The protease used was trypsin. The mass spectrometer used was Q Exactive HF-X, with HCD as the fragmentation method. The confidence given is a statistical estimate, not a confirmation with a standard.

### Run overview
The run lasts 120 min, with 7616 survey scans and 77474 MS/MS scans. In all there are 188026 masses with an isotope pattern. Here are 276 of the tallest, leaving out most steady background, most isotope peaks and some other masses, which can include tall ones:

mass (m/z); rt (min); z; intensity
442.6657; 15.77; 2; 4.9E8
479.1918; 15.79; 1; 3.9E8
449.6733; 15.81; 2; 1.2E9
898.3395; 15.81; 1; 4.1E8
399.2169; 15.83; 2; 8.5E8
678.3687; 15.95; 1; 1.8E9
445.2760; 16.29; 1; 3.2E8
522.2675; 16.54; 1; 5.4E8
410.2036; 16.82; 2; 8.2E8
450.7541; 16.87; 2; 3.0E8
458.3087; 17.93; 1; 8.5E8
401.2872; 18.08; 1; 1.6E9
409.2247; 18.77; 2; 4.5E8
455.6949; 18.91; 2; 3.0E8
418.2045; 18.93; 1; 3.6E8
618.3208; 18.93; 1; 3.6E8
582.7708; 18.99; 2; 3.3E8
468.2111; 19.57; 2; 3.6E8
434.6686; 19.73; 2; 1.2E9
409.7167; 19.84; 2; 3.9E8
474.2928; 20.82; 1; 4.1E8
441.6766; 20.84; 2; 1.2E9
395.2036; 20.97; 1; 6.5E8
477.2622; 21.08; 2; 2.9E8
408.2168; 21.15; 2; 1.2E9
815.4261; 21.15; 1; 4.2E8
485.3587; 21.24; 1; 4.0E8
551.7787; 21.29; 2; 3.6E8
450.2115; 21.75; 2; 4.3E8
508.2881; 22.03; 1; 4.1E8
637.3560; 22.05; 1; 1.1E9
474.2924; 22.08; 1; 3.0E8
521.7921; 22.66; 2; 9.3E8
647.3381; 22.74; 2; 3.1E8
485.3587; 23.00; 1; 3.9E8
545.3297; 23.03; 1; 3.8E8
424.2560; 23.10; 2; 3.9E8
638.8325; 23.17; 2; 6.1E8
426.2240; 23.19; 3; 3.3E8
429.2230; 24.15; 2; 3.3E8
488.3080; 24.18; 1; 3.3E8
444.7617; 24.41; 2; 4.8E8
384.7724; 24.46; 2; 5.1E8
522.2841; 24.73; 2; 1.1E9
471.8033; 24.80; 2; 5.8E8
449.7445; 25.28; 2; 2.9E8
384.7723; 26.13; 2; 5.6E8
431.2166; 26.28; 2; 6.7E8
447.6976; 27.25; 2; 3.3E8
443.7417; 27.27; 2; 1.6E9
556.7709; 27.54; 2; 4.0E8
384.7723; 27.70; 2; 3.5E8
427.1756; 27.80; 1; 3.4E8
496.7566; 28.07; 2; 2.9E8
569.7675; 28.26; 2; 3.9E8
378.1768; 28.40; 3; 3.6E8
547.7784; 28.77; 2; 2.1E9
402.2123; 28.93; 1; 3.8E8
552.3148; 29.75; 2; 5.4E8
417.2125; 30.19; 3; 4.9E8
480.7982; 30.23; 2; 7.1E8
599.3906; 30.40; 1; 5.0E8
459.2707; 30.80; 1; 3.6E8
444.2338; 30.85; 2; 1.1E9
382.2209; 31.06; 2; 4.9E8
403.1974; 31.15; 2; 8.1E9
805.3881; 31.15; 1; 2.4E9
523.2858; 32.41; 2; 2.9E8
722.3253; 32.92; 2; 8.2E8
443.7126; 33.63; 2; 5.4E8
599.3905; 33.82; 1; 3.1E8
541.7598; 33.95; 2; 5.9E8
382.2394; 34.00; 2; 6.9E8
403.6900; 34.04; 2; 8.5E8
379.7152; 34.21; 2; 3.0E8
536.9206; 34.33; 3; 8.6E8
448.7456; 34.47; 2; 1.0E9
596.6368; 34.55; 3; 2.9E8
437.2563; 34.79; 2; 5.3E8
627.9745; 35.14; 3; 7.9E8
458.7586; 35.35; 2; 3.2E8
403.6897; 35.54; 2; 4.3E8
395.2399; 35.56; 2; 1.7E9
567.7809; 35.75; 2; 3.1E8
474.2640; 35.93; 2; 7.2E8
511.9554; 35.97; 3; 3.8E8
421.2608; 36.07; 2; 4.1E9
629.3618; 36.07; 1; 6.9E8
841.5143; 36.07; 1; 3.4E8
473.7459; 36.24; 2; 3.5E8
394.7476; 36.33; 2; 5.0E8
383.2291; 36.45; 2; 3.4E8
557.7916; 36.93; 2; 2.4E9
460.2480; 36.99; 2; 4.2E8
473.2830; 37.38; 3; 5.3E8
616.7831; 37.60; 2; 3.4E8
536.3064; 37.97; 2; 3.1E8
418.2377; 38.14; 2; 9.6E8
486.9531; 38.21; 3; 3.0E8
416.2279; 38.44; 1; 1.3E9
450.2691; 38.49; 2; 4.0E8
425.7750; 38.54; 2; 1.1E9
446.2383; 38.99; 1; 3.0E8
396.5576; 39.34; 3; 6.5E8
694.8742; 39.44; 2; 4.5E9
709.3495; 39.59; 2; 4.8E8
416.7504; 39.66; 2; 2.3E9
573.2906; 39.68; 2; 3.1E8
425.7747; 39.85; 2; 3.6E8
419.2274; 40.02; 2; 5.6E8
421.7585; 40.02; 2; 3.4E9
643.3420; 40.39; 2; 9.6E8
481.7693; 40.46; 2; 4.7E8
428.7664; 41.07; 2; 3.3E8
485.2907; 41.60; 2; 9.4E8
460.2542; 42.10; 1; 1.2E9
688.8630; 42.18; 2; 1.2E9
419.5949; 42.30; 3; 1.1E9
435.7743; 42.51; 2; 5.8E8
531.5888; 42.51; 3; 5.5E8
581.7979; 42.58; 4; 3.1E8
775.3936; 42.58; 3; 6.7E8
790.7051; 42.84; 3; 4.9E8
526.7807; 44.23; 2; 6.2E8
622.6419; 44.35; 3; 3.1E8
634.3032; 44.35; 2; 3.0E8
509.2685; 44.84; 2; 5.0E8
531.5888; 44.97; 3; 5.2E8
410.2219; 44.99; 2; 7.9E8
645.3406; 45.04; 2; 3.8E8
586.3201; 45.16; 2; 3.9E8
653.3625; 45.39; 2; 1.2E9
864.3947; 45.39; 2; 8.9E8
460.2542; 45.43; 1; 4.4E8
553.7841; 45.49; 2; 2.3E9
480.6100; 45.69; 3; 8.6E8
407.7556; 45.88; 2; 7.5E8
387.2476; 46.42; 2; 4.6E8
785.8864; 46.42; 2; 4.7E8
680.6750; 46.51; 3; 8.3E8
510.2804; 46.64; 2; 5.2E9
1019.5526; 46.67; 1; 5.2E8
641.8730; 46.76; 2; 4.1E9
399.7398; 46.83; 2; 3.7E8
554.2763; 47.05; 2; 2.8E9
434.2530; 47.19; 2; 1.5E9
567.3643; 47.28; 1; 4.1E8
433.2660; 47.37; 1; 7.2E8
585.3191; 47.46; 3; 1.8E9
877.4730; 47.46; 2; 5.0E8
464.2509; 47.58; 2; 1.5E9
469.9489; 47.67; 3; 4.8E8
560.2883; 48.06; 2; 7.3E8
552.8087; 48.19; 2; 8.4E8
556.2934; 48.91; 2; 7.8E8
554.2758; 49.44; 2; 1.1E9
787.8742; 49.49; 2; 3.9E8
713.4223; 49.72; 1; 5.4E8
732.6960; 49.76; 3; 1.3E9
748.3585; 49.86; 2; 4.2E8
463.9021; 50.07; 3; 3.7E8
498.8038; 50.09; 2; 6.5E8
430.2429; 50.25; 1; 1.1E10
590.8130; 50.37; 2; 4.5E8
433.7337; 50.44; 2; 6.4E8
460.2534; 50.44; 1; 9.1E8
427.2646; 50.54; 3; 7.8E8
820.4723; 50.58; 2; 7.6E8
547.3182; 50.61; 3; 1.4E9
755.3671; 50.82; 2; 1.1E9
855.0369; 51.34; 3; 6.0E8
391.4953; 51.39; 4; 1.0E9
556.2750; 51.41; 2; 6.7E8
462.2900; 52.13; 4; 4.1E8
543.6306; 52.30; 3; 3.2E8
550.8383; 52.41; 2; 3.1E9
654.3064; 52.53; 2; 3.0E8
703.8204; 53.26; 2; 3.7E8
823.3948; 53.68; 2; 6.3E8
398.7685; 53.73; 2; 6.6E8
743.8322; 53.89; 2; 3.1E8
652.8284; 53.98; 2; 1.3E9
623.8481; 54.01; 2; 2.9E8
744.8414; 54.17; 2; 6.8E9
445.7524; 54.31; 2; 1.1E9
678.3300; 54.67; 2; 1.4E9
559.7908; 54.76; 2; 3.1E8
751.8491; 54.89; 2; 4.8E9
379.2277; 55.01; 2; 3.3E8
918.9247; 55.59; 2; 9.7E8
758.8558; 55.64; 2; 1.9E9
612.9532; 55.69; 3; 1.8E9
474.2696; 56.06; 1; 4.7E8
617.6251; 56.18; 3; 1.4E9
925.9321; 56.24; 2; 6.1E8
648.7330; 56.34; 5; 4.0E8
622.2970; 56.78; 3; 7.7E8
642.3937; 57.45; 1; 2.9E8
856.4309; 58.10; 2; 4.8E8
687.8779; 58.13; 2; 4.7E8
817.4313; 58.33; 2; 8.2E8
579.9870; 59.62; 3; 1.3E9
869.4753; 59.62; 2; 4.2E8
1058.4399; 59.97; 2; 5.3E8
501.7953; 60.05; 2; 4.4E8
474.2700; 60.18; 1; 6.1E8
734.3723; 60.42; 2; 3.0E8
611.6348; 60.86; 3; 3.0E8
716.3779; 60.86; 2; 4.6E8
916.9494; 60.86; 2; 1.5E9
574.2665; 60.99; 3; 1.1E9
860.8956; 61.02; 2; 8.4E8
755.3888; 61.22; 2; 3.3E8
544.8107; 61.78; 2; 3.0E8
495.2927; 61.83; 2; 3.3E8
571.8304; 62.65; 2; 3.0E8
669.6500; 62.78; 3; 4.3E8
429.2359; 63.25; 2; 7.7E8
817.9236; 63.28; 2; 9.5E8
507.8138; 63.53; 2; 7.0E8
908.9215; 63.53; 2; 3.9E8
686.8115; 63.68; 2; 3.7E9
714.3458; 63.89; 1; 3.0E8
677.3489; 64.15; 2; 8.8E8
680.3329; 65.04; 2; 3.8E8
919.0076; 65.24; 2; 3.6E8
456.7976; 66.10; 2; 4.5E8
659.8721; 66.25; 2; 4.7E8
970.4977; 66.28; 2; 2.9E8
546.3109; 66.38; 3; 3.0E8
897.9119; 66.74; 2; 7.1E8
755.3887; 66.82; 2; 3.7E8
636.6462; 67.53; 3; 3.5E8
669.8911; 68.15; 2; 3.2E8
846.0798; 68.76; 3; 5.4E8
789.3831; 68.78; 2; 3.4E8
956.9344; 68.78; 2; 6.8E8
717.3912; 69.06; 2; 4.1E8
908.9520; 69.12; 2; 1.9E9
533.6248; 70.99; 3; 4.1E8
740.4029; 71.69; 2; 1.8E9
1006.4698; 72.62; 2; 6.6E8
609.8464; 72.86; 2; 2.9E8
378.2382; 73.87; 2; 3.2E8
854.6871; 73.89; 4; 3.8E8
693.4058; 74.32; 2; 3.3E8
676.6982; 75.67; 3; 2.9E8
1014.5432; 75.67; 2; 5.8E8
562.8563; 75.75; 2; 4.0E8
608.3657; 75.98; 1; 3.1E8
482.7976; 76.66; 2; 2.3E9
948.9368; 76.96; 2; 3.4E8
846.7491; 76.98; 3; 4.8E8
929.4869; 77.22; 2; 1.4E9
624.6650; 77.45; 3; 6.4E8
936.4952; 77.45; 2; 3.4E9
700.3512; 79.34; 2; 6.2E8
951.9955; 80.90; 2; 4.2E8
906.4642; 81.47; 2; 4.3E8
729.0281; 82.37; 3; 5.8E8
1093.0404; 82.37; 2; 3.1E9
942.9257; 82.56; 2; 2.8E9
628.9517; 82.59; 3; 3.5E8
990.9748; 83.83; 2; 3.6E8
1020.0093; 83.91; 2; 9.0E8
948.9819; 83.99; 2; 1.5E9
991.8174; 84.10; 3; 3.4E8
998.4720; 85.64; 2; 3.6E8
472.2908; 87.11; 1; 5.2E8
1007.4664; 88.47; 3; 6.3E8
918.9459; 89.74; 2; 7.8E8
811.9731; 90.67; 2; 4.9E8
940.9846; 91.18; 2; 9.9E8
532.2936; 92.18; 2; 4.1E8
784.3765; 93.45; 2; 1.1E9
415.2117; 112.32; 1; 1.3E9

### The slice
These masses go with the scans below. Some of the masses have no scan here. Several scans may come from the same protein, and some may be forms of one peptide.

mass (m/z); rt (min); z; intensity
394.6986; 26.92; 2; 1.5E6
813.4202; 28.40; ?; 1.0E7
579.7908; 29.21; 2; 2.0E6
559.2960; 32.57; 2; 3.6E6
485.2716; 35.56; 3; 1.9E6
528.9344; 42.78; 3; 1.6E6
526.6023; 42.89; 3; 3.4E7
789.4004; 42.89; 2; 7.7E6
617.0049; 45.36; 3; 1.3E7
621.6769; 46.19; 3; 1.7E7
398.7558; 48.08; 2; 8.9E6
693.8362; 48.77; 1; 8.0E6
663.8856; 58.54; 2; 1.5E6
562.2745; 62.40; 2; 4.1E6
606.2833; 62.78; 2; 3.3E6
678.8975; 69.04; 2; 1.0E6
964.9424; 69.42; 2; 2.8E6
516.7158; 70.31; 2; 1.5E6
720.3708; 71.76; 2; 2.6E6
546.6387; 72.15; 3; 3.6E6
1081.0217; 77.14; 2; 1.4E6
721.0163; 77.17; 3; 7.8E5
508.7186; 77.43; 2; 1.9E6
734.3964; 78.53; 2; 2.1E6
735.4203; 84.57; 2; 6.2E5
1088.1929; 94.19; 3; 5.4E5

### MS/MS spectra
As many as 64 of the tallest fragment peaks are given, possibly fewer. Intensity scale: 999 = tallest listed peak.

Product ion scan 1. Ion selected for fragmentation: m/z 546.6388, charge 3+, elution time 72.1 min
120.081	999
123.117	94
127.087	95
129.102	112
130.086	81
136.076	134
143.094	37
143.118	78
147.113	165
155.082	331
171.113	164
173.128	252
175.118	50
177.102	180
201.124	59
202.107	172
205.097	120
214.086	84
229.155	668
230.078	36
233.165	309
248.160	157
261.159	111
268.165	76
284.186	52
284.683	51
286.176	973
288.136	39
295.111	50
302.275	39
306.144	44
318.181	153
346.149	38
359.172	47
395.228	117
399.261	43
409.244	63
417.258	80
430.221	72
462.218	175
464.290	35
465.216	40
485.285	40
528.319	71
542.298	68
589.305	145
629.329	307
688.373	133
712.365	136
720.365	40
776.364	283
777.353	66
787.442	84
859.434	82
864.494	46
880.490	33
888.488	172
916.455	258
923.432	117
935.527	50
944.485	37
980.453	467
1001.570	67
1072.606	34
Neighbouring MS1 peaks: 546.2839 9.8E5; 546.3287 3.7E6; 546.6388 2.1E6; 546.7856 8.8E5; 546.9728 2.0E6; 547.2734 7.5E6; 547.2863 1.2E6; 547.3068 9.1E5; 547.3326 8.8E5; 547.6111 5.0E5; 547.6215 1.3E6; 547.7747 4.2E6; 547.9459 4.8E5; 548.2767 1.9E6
Fragment ions: 120.081 -> imm F, 286.176 -> int(TAL), 233.165 -> a2, 888.488 -> y9, 318.181 -> b3, 589.305 -> y6, 688.373 -> y7, 261.159 -> b2, 787.442 -> y8, 417.258 -> y4, 268.165 -> int(TAL-18), 1001.570 -> y10, 175.118 -> y1, 306.144 -> int(GFT), 288.136 -> int(GFT-18), 230.078 -> int(GDG), 1072.606 -> y11
Candidate: IFGFTALTVVGDGKGR
Reliability: almost certain, 99%

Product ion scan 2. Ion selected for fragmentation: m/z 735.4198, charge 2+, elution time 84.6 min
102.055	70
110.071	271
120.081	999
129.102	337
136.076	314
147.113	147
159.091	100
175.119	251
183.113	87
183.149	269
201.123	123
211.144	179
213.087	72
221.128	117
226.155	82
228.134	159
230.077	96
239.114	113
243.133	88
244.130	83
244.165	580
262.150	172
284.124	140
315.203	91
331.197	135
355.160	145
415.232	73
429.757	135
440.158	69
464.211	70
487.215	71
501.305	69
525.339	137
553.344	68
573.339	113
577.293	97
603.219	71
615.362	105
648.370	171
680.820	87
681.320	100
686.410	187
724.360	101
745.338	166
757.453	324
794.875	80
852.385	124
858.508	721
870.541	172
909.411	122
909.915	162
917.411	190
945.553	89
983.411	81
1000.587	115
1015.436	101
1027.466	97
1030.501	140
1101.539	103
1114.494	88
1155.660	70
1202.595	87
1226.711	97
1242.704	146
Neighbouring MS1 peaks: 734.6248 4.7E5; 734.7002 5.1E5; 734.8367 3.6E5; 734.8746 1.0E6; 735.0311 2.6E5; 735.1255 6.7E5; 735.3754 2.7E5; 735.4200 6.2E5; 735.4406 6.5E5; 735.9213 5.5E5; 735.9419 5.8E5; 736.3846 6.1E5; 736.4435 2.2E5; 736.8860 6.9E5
Fragment ions: 757.453 -> y7, 175.119 -> y1, 686.410 -> y6, 870.541 -> y8, 228.134 -> b2, 1242.704 -> y12, 355.160 -> b4-17, 573.339 -> y5, 487.215 -> b5, 102.055 -> imm E, 1155.660 -> y11
Candidate: INSGDLIAIAEVVR
Reliability: almost certain, 99%
Probably co-isolated: KDLLSQLFPLAPK, 2+, precursor 735.44. Ions: 147.113 -> y1, 244.130 -> b2, 244.165 -> y2, 315.203 -> y3, 525.339 -> y5, 1000.587 -> y9, 1226.711 -> b11

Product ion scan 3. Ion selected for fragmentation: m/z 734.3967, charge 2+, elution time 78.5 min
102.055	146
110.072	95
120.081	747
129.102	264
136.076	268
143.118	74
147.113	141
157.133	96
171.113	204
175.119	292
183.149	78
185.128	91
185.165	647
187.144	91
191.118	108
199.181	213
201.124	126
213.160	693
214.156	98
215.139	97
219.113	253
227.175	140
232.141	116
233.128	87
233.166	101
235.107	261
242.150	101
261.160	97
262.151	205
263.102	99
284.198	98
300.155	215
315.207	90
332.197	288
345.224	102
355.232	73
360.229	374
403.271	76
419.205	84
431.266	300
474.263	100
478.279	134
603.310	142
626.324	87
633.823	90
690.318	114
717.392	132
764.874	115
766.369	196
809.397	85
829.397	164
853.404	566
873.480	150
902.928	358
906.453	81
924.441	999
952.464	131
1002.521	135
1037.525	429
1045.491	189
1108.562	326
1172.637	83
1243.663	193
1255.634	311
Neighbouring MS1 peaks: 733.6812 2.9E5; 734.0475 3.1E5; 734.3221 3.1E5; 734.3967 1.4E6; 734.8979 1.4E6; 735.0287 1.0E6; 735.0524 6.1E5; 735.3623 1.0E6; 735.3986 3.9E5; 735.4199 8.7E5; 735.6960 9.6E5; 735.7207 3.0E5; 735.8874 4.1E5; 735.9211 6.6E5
Fragment ions: 924.441 -> y8, 120.081 -> imm F, 213.160 -> b2, 185.165 -> a2, 853.404 -> y7, 1037.525 -> y9, 360.229 -> b3, 1108.562 -> y10, 1255.634 -> y11, 431.266 -> b4, 175.119 -> y1, 332.197 -> int(LFA), 136.076 -> imm Y, 219.113 -> int(FA), 300.155 -> int(EIG), 171.113 -> int(IG), 766.369 -> y6, 102.055 -> imm E, 603.310 -> y5, 232.141 -> y2, 191.118 -> int(FA-28), 345.224 -> y3, 233.166 -> int(LF-28), 474.263 -> y4, 261.160 -> int(LF), 157.133 -> int(AI-28), 185.128 -> int(AI), 403.271 -> a4, 143.118 -> int(IG-28)
Candidate: VLFAIASYEEIGR
Reliability: almost certain, 99%

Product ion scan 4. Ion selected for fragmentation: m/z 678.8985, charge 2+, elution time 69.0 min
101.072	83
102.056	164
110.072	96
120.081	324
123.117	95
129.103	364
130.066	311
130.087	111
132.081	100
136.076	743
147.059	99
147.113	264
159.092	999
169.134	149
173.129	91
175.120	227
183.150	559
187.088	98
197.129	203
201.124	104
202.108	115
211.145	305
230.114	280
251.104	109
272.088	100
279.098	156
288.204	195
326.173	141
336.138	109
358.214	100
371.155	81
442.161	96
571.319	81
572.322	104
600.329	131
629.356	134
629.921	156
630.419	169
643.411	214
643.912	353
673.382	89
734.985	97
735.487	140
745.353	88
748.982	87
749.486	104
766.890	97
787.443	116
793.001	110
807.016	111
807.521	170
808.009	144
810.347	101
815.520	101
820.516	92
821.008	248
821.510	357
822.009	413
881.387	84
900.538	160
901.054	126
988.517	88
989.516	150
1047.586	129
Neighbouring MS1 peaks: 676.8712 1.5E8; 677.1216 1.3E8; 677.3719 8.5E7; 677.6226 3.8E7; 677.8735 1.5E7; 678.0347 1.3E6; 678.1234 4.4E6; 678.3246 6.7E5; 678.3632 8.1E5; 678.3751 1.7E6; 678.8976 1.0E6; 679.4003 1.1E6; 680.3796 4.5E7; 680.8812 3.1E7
Fragment ions: 129.103 -> y1-18, 120.081 -> imm F, 147.113 -> y1, 197.129 -> b2, 102.056 -> imm E, 169.134 -> a2, 629.356 -> y11^2, 1047.586 -> y9, 787.443 -> y7, 130.087 -> y1-17, 572.322 -> y10-17^2, 673.382 -> y6, 101.072 -> imm Q
Candidate: VPLFINQGEVLK
Reliability: highly likely, 90%

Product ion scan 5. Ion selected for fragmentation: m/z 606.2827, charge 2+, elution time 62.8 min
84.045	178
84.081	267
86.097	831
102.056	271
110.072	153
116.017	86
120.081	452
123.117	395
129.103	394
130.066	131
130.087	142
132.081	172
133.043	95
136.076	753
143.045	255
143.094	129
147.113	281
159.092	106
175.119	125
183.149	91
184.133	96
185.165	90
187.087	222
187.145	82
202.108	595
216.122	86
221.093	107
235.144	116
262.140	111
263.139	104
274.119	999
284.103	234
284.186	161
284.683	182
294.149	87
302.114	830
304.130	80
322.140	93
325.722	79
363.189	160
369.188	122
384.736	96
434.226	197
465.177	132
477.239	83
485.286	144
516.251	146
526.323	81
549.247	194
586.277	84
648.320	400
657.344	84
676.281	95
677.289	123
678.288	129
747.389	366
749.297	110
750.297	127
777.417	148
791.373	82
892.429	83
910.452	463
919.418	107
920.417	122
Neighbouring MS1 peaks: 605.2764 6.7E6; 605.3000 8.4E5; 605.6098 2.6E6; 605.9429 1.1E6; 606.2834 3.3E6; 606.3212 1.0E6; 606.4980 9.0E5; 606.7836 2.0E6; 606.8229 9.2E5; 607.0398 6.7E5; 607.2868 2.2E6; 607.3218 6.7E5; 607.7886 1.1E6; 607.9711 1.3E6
Fragment ions: 274.119 -> a2, 302.114 -> b2, 136.076 -> imm Y, 910.452 -> y8, 648.320 -> y6, 129.103 -> y1-18, 747.389 -> y7, 147.113 -> y1, 84.081 -> imm K-17, 284.103 -> b2-18, 434.226 -> y4, 549.247 -> y5, 363.189 -> y3, 130.087 -> y1-17, 465.177 -> b3, 235.144 -> int(YV-28), 262.140 -> y2, 159.092 -> imm W, 263.139 -> int(YV), 477.239 -> int(YVVD)
Candidate: DWYVVDATDK
Reliability: almost certain, 99%

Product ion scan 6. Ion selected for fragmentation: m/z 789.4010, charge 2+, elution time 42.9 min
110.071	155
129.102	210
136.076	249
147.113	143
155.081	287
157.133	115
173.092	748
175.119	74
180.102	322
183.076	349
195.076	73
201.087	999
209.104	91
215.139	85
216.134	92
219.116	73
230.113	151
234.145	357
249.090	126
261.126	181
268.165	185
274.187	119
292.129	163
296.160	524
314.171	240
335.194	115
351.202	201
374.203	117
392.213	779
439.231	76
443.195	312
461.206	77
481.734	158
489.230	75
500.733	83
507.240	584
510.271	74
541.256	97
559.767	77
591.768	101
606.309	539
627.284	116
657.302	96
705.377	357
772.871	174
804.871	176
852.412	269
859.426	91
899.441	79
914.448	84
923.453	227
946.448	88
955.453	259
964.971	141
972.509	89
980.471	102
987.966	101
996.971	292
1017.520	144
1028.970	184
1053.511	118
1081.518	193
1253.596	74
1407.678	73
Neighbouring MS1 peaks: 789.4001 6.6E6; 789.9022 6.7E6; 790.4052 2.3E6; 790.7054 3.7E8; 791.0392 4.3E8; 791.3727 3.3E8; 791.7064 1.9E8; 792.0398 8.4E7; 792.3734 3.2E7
Fragment ions: 136.076 -> imm Y, 292.129 -> b3, 274.187 -> y2, 859.426 -> y7, 972.509 -> y8, 175.119 -> y1
Candidate: GAYADKLNNDLEVR
Reliability: highly likely, 90%

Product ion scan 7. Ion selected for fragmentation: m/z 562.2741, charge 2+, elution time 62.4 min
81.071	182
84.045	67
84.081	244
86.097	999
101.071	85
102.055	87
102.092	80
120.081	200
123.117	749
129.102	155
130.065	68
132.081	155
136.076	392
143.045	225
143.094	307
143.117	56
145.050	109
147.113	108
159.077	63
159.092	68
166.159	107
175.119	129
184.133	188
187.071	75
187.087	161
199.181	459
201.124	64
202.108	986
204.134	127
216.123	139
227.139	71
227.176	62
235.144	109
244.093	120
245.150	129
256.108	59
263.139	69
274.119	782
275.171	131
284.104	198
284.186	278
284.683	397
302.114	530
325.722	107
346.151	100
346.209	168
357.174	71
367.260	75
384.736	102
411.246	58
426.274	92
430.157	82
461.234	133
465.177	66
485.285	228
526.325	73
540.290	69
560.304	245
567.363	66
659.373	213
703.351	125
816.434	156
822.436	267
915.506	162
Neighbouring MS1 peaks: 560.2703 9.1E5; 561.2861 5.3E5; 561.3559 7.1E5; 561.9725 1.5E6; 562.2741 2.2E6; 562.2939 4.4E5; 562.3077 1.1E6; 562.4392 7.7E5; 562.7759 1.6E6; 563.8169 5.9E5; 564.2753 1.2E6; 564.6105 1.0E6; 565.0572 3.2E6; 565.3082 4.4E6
Fragment ions: 274.119 -> a2, 302.114 -> b2, 136.076 -> imm Y, 822.436 -> y8, 560.304 -> y6, 84.081 -> imm K-17, 659.373 -> y7, 284.104 -> b2-18, 346.209 -> y4, 129.102 -> y1-18, 461.234 -> y5, 275.171 -> y3, 204.134 -> y2, 147.113 -> y1, 357.174 -> int(VDAA), 159.092 -> imm W, 465.177 -> b3
Candidate: DWYVVDAAGK
Reliability: almost certain, 99%
Probably co-isolated: LIGEQDIVLYEHVR, 3+, precursor 561.97. Ions: 175.119 -> y1, 227.176 -> b2, 411.246 -> y3, 540.290 -> y4, 703.351 -> y5, 816.434 -> y6, 915.506 -> y7

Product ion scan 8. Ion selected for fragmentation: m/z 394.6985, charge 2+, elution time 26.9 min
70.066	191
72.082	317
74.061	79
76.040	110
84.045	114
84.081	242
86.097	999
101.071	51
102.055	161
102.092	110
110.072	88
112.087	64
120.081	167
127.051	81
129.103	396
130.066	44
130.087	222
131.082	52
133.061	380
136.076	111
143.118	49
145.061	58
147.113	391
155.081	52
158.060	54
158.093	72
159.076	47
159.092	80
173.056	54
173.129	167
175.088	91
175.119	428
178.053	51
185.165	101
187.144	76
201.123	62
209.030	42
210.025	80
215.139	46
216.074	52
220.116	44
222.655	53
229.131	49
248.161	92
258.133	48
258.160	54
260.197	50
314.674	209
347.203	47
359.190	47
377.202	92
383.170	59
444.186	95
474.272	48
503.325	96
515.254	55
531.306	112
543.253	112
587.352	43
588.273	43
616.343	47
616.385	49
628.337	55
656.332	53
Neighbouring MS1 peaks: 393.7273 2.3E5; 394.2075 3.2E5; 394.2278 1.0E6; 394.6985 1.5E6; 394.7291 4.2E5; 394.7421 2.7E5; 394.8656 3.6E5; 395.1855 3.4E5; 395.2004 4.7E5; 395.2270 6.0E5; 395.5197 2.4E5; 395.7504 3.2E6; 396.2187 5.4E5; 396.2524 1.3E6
Fragment ions: 86.097 -> imm L/I, 133.061 -> y2, 72.082 -> imm V, 543.253 -> b5, 76.040 -> y1, 444.186 -> b4, 112.087 -> imm R-17, 145.061 -> a2, 628.337 -> a6, 515.254 -> a5, 173.056 -> b2, 656.332 -> b6, 616.343 -> y6
Candidate: GDDRVLGG
Reliability: more likely than not, 80%
Alternatives: GDRDPTK [less likely, 20%]
The evidence is split between these peptides.

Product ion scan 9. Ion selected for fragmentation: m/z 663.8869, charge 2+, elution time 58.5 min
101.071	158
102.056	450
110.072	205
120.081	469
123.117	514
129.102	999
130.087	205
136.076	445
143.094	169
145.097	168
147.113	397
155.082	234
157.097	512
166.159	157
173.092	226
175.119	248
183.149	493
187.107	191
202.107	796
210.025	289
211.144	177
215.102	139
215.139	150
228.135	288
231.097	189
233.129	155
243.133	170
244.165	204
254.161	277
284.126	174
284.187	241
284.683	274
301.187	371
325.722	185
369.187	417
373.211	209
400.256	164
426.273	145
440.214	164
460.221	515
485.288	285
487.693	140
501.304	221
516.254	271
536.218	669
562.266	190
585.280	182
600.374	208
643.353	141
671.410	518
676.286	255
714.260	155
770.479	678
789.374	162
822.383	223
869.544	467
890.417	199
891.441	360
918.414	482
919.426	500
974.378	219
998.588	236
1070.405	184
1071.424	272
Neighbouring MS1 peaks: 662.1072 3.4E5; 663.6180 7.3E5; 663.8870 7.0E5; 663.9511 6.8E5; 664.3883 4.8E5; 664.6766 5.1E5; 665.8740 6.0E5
Fragment ions: 129.102 -> a2, 770.479 -> y8, 671.410 -> y7, 157.097 -> b2, 869.544 -> y9, 147.113 -> y1, 301.187 -> y3, 228.135 -> b3, 501.304 -> y5, 600.374 -> y6, 130.087 -> y1-17, 244.165 -> y2, 440.214 -> b5-18, 400.256 -> y4, 426.273 -> y9-18^2
Candidate: GVASE[+14.0157]VVAVTVGPK
Reliability: about even, 60%
Alternatives: another sequence or form [about even, 40%]

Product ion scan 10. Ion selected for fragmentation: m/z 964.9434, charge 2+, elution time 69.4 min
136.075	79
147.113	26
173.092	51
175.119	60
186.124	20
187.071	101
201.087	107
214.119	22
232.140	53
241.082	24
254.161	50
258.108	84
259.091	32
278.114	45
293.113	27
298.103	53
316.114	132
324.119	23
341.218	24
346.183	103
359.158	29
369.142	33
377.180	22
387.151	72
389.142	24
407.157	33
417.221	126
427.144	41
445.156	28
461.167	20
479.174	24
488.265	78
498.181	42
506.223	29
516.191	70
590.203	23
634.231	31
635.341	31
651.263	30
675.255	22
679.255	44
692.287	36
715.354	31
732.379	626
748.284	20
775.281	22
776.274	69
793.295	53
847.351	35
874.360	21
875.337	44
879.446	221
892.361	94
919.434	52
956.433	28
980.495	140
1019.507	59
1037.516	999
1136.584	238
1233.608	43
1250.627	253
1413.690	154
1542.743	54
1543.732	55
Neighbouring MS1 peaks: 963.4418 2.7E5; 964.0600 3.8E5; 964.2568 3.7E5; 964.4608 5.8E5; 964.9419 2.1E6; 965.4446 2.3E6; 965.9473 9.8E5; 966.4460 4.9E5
Fragment ions: 1037.516 -> y10, 732.379 -> y7, 1250.627 -> y12, 1136.584 -> y11, 879.446 -> y8, 1413.690 -> y13, 980.495 -> y9, 316.114 -> int(EGE), 417.221 -> y4, 201.087 -> b2, 346.183 -> y3, 187.071 -> int(EG), 892.361 -> b8, 258.108 -> b3, 136.075 -> imm Y, 387.151 -> b4, 516.191 -> b5, 776.274 -> b7-17, 175.119 -> y1, 1019.507 -> y10-18, 1542.743 -> y14, 232.140 -> y2, 793.295 -> b7, 298.103 -> int(EGE-18), 173.092 -> a2, 278.114 -> int(YN), 875.337 -> b8-17, 679.255 -> b6, 1233.608 -> y12-17, 498.181 -> b5-18, 369.142 -> b4-18, 407.157 -> int(EYN), 259.091 -> int(EE), 715.354 -> y7-17, 651.263 -> a6, 506.223 -> int(EYNV), 359.158 -> a4, 956.433 -> prec-17^2, 445.156 -> int(EGEE), 293.113 -> int(EY), 241.082 -> int(EE-18), 479.174 -> int(GEEY), 214.119 -> int(NV), 377.180 -> int(YNV), 874.360 -> b8-18, 186.124 -> int(NV-28)
Candidate: AEGEEYNVGTFPFAANGR
Reliability: almost certain, 99%

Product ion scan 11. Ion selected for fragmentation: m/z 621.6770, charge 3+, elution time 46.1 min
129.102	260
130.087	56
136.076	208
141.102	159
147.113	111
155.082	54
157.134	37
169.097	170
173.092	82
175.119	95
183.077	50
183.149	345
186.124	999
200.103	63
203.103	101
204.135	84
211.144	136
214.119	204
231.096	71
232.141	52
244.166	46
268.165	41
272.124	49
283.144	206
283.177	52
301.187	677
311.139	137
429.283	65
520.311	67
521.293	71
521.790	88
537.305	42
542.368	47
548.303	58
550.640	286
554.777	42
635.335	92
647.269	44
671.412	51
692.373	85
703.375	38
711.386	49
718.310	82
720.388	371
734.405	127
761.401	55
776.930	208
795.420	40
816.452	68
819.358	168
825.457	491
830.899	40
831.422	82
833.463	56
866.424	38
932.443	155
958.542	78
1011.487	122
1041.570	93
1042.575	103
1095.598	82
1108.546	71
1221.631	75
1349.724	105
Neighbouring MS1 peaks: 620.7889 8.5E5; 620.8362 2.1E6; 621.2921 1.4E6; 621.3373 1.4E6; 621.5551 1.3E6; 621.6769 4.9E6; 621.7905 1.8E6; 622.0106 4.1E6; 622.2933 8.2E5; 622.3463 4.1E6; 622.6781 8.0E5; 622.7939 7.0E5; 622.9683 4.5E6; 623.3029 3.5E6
Fragment ions: 186.124 -> y2-18, 301.187 -> y3, 720.388 -> y13^2, 129.102 -> y1-18, 147.113 -> y1, 204.135 -> y2, 1095.598 -> y9, 958.542 -> y8, 429.283 -> y4, 548.303 -> y9^2, 130.087 -> y1-17, 761.401 -> y14-17^2, 283.177 -> y3-18, 671.412 -> y6, 711.386 -> y13-18^2, 542.368 -> y5
Candidate: NIPVGSTVHC[+71.0371]IELKPGK
Reliability: more likely than not, 75%
Alternatives: another sequence or form [less likely, 25%]

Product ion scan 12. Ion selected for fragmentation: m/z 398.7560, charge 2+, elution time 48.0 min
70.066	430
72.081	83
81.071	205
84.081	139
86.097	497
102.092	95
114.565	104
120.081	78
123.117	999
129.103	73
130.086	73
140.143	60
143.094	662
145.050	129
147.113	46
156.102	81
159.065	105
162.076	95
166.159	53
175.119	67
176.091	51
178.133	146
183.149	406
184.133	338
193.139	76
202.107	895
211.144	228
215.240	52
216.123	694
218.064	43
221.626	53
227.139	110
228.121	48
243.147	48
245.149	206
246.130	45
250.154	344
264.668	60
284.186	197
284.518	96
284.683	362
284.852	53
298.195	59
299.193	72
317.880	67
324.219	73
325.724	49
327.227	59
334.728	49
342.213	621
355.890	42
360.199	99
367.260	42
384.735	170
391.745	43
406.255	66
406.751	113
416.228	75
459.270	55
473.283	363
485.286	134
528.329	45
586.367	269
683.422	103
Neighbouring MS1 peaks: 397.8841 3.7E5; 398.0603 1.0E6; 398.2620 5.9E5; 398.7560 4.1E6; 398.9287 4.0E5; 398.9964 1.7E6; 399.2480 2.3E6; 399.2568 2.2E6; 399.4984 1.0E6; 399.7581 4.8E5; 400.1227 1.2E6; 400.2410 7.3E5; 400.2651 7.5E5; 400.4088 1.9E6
Fragment ions: 342.213 -> y6^2, 86.097 -> imm L/I, 70.066 -> imm P, 183.149 -> a2, 473.283 -> y4, 586.367 -> y5, 211.144 -> b2, 683.422 -> y6, 175.119 -> y1
Candidate: LPLNALR
Reliability: less likely, 20%
Alternatives: IPLNAIR [less likely, 20%]; another sequence or form [about even, 60%]
Mass alone cannot separate the I and L versions.
From: Similar to asp (Abnormal spindle)-like, microcephaly associated (Esi_0037_0092, D8LLN9), if the peptide is right

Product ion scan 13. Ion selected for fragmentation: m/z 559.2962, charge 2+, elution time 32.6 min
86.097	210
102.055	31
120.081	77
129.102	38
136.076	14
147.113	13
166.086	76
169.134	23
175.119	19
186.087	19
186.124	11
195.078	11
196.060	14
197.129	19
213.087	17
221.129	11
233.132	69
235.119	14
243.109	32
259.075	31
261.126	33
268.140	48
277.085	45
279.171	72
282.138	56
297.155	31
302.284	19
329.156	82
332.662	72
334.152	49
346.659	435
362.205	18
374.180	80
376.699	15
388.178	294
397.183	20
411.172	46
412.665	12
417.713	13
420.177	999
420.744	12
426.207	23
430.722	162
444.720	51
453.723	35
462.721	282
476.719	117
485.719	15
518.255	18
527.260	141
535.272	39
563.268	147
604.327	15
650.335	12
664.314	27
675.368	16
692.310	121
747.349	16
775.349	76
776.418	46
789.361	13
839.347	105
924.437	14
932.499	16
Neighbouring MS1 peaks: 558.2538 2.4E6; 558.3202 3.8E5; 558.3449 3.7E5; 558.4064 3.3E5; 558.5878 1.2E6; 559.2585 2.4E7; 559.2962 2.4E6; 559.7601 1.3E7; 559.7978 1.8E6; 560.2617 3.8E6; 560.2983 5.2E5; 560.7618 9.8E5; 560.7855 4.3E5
Fragment ions: 86.097 -> imm L/I, 776.418 -> y8, 129.102 -> y1-18, 243.109 -> b3, 102.055 -> imm E, 186.087 -> b2, 362.205 -> y4, 675.368 -> y7, 932.499 -> y10, 604.327 -> y6, 147.113 -> y1, 186.124 -> y2-18
Candidate: ANGVTALEGTGK
Reliability: highly likely, 90%
Probably co-isolated: GDRPHEM[+15.9949]IF, 2+, precursor 559.26. Ions: 166.086 -> y1, 279.171 -> y2, 329.156 -> b3, 426.207 -> b4, 563.268 -> b5, 692.310 -> b6, 789.361 -> y6, 839.347 -> b7

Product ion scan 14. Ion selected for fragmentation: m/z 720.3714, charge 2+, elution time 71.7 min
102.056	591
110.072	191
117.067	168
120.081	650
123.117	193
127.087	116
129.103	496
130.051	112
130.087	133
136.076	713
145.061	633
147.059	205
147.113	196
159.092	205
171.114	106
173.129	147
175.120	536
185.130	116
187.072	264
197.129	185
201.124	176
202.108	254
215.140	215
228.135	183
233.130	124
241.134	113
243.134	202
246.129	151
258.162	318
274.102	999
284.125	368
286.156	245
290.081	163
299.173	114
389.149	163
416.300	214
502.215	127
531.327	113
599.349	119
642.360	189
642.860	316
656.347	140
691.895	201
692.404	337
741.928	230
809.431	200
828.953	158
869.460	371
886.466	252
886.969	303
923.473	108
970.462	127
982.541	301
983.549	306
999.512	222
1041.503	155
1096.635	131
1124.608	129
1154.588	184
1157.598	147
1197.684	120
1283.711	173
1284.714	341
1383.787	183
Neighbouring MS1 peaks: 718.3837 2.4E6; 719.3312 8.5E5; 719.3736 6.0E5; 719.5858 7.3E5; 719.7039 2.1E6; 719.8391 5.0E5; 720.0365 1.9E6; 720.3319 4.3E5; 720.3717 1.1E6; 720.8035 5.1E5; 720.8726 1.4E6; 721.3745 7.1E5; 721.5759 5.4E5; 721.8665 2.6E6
Fragment ions: 136.076 -> imm Y, 175.120 -> y1, 258.162 -> a2, 286.156 -> b2, 159.092 -> imm W, 1154.588 -> y10, 1041.503 -> y9, 970.462 -> y8
Candidate: WVLAGTDYVYPR
Reliability: less likely, 35%
Alternatives: another sequence or form [more likely than not, 65%]

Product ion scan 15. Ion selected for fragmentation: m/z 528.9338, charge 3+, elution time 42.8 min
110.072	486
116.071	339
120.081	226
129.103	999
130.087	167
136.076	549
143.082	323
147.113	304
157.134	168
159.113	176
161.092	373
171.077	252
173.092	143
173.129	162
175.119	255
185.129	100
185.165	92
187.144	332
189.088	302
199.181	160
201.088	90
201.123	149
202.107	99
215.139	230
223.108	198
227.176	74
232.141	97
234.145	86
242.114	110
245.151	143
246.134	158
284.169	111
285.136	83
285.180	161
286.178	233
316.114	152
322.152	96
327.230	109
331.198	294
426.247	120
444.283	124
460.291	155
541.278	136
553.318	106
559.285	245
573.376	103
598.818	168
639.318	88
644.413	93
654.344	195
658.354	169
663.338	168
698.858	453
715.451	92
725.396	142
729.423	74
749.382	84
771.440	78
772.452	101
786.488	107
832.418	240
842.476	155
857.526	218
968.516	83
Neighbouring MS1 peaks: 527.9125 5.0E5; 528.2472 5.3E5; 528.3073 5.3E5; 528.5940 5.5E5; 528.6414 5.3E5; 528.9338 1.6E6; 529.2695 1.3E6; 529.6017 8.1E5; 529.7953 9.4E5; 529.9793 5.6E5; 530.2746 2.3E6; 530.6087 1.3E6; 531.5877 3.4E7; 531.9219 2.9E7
Fragment ions: 129.103 -> y1-18, 110.072 -> imm H, 698.858 -> y13^2, 161.092 -> a2, 147.113 -> y1, 189.088 -> b2, 171.077 -> b2-18, 598.818 -> y11^2, 663.338 -> y12^2, 130.087 -> y1-17, 316.114 -> int(AED), 725.396 -> y7, 541.278 -> y5, 426.247 -> y4, 284.169 -> y2, 242.114 -> b3-18, 749.382 -> y14^2, 968.516 -> y9
Candidate: STAEDIDKALDAAHK
Reliability: almost certain, 99%
Probably co-isolated: TLALVGPSGGGK, 2+, precursor 528.81. Ions: 215.139 -> b2, 286.178 -> b3, 559.285 -> y7, 658.354 -> y8, 771.440 -> y9, 842.476 -> y10

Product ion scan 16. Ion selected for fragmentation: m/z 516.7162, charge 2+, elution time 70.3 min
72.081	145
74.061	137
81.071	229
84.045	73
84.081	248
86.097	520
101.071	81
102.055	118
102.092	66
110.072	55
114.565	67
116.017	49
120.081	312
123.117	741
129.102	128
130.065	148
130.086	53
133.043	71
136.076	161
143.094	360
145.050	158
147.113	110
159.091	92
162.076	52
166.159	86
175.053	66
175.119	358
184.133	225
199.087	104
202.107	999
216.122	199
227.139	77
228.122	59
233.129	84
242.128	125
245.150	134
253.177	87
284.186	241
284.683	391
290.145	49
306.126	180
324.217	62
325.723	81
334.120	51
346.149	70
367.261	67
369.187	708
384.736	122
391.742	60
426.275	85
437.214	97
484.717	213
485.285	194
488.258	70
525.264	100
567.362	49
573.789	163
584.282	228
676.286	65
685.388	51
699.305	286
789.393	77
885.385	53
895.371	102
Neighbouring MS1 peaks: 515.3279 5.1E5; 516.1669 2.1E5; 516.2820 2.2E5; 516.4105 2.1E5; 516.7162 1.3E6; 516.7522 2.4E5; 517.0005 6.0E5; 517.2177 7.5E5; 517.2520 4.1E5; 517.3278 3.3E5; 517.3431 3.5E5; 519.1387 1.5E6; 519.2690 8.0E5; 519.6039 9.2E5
Fragment ions: 175.119 -> y1, 120.081 -> imm F, 699.305 -> y5, 584.282 -> y4, 484.717 -> prec-64^2, 306.126 -> a2, 437.214 -> y3, 159.091 -> imm W, 885.385 -> y6, 334.120 -> b2, 290.145 -> y2
Candidate: M[+15.9949]WDFFDR
Reliability: almost certain, 99%

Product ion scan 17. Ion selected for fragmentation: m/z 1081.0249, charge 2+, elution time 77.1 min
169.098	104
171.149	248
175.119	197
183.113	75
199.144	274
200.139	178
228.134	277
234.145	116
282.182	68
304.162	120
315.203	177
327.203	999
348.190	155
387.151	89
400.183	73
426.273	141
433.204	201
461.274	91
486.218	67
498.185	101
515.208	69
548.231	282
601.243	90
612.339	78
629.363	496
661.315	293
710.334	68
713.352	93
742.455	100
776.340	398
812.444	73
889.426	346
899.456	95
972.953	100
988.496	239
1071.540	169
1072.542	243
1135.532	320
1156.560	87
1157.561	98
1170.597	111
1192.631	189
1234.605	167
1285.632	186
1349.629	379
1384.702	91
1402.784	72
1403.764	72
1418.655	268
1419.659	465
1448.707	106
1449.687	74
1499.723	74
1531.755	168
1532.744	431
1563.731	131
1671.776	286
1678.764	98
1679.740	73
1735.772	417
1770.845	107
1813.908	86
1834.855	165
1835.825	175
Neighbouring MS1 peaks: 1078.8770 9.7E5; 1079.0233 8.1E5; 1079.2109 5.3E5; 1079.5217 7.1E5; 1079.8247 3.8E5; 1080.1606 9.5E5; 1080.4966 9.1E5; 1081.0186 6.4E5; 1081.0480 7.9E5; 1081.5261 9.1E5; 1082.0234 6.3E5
Fragment ions: 327.203 -> b3, 776.340 -> y6, 889.426 -> y7, 661.315 -> y5, 548.231 -> y4, 199.144 -> b2, 171.149 -> a2, 988.496 -> y8, 433.204 -> y3, 175.119 -> y1, 426.273 -> b4, 304.162 -> y2, 713.352 -> b7, 387.151 -> int(VGDD), 400.183 -> int(QVGD)
Candidate: VVQVGDDVEVMVLDIDEER picked at isotope +2
Reliability: highly likely, 90%

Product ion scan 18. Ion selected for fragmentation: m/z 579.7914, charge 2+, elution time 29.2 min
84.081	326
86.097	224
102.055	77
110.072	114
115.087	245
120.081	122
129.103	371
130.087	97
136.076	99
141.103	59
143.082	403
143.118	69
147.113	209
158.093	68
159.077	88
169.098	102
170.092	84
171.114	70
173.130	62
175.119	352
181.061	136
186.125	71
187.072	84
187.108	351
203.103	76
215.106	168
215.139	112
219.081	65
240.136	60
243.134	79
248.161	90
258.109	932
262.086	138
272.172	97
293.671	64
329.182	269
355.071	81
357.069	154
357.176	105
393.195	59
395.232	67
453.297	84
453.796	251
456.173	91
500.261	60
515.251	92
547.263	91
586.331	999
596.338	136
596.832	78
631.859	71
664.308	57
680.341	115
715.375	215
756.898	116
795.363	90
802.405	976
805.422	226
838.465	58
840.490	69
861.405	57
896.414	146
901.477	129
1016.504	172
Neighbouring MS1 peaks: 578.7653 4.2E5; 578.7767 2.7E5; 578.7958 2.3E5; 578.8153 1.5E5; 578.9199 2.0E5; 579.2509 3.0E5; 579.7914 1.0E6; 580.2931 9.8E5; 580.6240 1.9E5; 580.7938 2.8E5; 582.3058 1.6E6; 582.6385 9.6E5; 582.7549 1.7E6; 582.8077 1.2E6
Fragment ions: 586.331 -> y5, 802.405 -> y7, 258.109 -> b3, 143.082 -> b2, 175.119 -> y1, 187.108 -> int(VS), 329.182 -> a4, 115.087 -> a2, 715.375 -> y6, 1016.504 -> y9, 901.477 -> y8, 357.176 -> b4, 169.098 -> int(VS-18), 159.077 -> int(AN[+0.9840]-28), 187.072 -> int(AN[+0.9840]), 102.055 -> imm E, 158.093 -> y1-17, 293.671 -> y5^2, 393.195 -> y7-17^2
Candidate: AAN[+0.9840]VSEPTVNR
Reliability: almost certain, 99%

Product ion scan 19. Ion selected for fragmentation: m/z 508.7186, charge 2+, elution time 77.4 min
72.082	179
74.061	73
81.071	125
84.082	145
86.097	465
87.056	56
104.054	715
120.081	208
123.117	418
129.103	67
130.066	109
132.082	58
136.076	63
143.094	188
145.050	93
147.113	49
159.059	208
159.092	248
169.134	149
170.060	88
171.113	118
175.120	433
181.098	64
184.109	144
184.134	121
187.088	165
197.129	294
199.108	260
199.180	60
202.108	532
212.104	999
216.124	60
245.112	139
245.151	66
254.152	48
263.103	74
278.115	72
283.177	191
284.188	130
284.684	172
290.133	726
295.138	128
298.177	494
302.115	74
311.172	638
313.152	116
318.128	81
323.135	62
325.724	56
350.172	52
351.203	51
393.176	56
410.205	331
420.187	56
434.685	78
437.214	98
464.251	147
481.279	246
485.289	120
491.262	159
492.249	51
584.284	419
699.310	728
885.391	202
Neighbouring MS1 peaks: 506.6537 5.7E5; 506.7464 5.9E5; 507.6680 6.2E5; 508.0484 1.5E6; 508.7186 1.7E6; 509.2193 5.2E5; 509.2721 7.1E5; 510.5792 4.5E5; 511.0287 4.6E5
Compared with scan 16, the neutral mass is about 16.00 Da lighter. Recurring here: that scan's y1, y3, y4, y5 and y6. Moved by the same mass: scan 16's b2 to 318.128.
Fragment ions: 699.310 -> y5, 290.133 -> a2, 104.054 -> imm M, 175.120 -> y1, 584.284 -> y4, 159.092 -> imm W, 120.081 -> imm F, 885.391 -> y6, 437.214 -> y3, 318.128 -> b2, 434.685 -> y6-17^2, 420.187 -> y3-17
Candidate: MWDFFDR
Reliability: almost certain, 99%

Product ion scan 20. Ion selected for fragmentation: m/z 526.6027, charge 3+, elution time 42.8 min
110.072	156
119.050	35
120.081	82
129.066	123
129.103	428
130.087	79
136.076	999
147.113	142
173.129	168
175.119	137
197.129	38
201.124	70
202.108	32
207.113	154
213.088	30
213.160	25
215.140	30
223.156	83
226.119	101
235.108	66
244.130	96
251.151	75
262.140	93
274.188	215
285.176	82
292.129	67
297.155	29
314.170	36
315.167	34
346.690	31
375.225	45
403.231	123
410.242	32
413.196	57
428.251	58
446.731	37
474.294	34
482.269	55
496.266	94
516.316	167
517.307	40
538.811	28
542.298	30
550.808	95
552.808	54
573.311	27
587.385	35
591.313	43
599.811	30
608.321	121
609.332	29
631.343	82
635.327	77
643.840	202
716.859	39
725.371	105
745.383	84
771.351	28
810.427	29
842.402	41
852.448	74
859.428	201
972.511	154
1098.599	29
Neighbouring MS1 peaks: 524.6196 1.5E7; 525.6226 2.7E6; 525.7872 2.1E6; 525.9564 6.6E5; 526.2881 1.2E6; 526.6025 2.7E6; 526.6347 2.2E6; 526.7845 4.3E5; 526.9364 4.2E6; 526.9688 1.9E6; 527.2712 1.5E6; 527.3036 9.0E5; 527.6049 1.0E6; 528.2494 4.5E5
The same neutral mass as scan 6, at another charge and at about the same time. The peaks in common include that scan's b3, y1, y2, y7 and y8.
Fragment ions: 136.076 -> imm Y, 274.188 -> y2, 643.840 -> y11^2, 859.428 -> y7, 516.316 -> y4, 972.511 -> y8, 207.113 -> int(AY-28), 175.119 -> y1, 129.066 -> b2, 403.231 -> y3, 608.321 -> y10^2, 725.371 -> y12^2, 244.130 -> int(DK), 550.808 -> y9^2, 745.383 -> y6, 631.343 -> y5, 635.327 -> y11-17^2, 292.129 -> b3, 235.108 -> int(AY), 428.251 -> int(ADKL), 842.402 -> y7-17, 716.859 -> y12-17^2, 315.167 -> int(ADK), 599.811 -> y10-17^2, 542.298 -> y9-17^2
Candidate: GAYADKLNNDLEVR
Reliability: almost certain, 99%

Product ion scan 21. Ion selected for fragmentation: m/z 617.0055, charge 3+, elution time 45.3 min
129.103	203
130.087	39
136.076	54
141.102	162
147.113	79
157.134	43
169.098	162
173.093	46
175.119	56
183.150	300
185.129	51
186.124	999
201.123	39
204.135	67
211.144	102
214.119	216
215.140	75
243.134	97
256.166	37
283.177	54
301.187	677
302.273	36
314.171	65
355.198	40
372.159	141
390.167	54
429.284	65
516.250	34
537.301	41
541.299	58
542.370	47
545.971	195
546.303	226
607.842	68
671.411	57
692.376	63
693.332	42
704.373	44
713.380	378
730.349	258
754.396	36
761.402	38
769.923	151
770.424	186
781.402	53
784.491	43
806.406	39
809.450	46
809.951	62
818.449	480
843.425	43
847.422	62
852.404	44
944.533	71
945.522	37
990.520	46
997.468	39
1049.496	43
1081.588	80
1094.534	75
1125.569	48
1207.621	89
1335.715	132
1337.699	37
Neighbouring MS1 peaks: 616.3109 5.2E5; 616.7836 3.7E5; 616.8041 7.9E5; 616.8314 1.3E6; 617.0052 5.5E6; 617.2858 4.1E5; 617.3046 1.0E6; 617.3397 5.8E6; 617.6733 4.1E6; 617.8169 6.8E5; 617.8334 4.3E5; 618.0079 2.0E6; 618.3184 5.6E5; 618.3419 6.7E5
Fragment ions: 186.124 -> y2-18, 301.187 -> y3, 713.380 -> y13^2, 129.103 -> y1-18, 1081.588 -> y9, 147.113 -> y1, 944.533 -> y8, 204.135 -> y2, 429.284 -> y4, 541.299 -> y9^2, 671.411 -> y6, 283.177 -> y3-18, 542.370 -> y5, 704.373 -> y13-18^2, 784.491 -> y7, 843.425 -> b16-17^2, 130.087 -> y1-17, 754.396 -> y14-17^2, 516.250 -> int(C[+57.0215]IEL)
Candidate: NIPVGSTVHC[+57.0215]IELKPGK
Reliability: almost certain, 99%

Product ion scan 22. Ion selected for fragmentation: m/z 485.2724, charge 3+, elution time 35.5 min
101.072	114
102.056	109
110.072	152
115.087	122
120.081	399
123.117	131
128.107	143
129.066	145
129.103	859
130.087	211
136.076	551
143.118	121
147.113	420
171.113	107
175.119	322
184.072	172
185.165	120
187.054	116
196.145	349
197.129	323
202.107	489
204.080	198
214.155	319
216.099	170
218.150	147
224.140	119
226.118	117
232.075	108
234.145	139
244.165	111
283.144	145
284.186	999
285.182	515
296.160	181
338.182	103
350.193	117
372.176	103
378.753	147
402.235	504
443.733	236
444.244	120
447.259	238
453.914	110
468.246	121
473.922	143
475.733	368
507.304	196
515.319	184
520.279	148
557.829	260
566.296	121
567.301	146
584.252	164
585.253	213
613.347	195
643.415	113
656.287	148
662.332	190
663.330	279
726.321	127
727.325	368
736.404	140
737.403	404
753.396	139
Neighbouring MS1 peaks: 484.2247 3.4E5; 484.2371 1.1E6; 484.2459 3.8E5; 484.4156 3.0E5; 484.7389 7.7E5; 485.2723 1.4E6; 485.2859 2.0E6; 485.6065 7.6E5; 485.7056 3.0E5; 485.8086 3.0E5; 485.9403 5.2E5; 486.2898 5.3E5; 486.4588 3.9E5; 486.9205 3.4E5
Fragment ions: 129.103 -> y1-18, 402.235 -> y4, 147.113 -> y1, 557.829 -> y11^2, 447.259 -> y13^3, 130.087 -> y1-17, 507.304 -> y10^2, 613.347 -> y12-17^2, 515.319 -> y5, 378.753 -> y7^2, 234.145 -> y2, 101.072 -> imm Q, 643.415 -> y6, 102.056 -> imm E
Candidate: NPQTGAEIKIPASK
Reliability: almost certain, 99%

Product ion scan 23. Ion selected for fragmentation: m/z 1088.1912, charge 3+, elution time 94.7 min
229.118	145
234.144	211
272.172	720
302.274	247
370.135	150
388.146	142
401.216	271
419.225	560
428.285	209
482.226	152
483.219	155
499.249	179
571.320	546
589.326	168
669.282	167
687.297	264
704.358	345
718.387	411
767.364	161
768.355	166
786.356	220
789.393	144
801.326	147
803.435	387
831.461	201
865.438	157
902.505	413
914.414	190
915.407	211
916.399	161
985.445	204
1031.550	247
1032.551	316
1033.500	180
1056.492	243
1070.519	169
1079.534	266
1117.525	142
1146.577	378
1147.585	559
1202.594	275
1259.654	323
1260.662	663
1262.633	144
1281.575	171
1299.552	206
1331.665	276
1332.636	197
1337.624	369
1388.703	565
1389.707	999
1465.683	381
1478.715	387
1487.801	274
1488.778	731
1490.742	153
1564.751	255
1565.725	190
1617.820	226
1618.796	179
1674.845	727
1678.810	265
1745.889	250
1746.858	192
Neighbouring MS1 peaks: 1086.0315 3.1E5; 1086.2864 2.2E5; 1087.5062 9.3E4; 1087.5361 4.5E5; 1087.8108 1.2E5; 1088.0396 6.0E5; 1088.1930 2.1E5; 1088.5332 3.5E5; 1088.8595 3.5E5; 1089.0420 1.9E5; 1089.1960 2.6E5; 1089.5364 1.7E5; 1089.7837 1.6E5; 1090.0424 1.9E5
Fragment ions: 419.225 -> y4, 571.320 -> y6-18, 902.505 -> y9, 1478.715 -> y14, 803.435 -> y8, 1146.577 -> y23^2, 704.358 -> y7, 1331.665 -> y13, 1202.594 -> y12, 401.216 -> y4-18, 1745.889 -> y17-18, 234.144 -> y2, 1746.858 -> y17-17, 589.326 -> y6, 789.393 -> y15^2
Candidate: LADGEGEDLAAGGELTVSVFEDGQVVDAVGQSK
Reliability: highly likely, 90%

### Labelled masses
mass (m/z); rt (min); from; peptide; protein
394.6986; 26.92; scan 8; GDDRVLGG (uncertain); -
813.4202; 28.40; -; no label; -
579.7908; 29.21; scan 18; AAN[+0.9840]VSEPTVNR; -
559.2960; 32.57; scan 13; ANGVTALEGTGK; -
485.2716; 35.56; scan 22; NPQTGAEIKIPASK; -
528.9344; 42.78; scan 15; STAEDIDKALDAAHK; -
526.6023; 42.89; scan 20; GAYADKLNNDLEVR; -
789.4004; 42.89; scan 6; GAYADKLNNDLEVR; -
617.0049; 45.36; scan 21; NIPVGSTVHC[+57.0215]IELKPGK; -
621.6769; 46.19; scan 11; NIPVGSTVHC[+71.0371]IELKPGK (uncertain); -
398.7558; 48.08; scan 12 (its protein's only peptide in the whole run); LPLNALR (only a guess); Similar to asp (Abnormal spindle)-like, microcephaly associated (D8LLN9), if the peptide is right (rests on one peptide)
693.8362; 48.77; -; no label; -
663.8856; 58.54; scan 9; GVASE[+14.0157]VVAVTVGPK (uncertain); -
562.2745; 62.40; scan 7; DWYVVDAAGK; -
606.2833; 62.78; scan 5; DWYVVDATDK; -
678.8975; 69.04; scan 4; VPLFINQGEVLK; -
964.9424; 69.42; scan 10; AEGEEYNVGTFPFAANGR; -
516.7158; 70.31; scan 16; M[+15.9949]WDFFDR; -
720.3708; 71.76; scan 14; WVLAGTDYVYPR (only a guess); -
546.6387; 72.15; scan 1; IFGFTALTVVGDGKGR; -
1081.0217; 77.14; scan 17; VVQVGDDVEVMVLDIDEER picked at isotope +2; -
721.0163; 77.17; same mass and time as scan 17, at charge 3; VVQVGDDVEVMVLDIDEER picked at isotope +2; -
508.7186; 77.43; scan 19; MWDFFDR; -
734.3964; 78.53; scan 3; VLFAIASYEEIGR; -
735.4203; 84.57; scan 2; INSGDLIAIAEVVR; -
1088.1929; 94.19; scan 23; LADGEGEDLAAGGELTVSVFEDGQVVDAVGQSK; -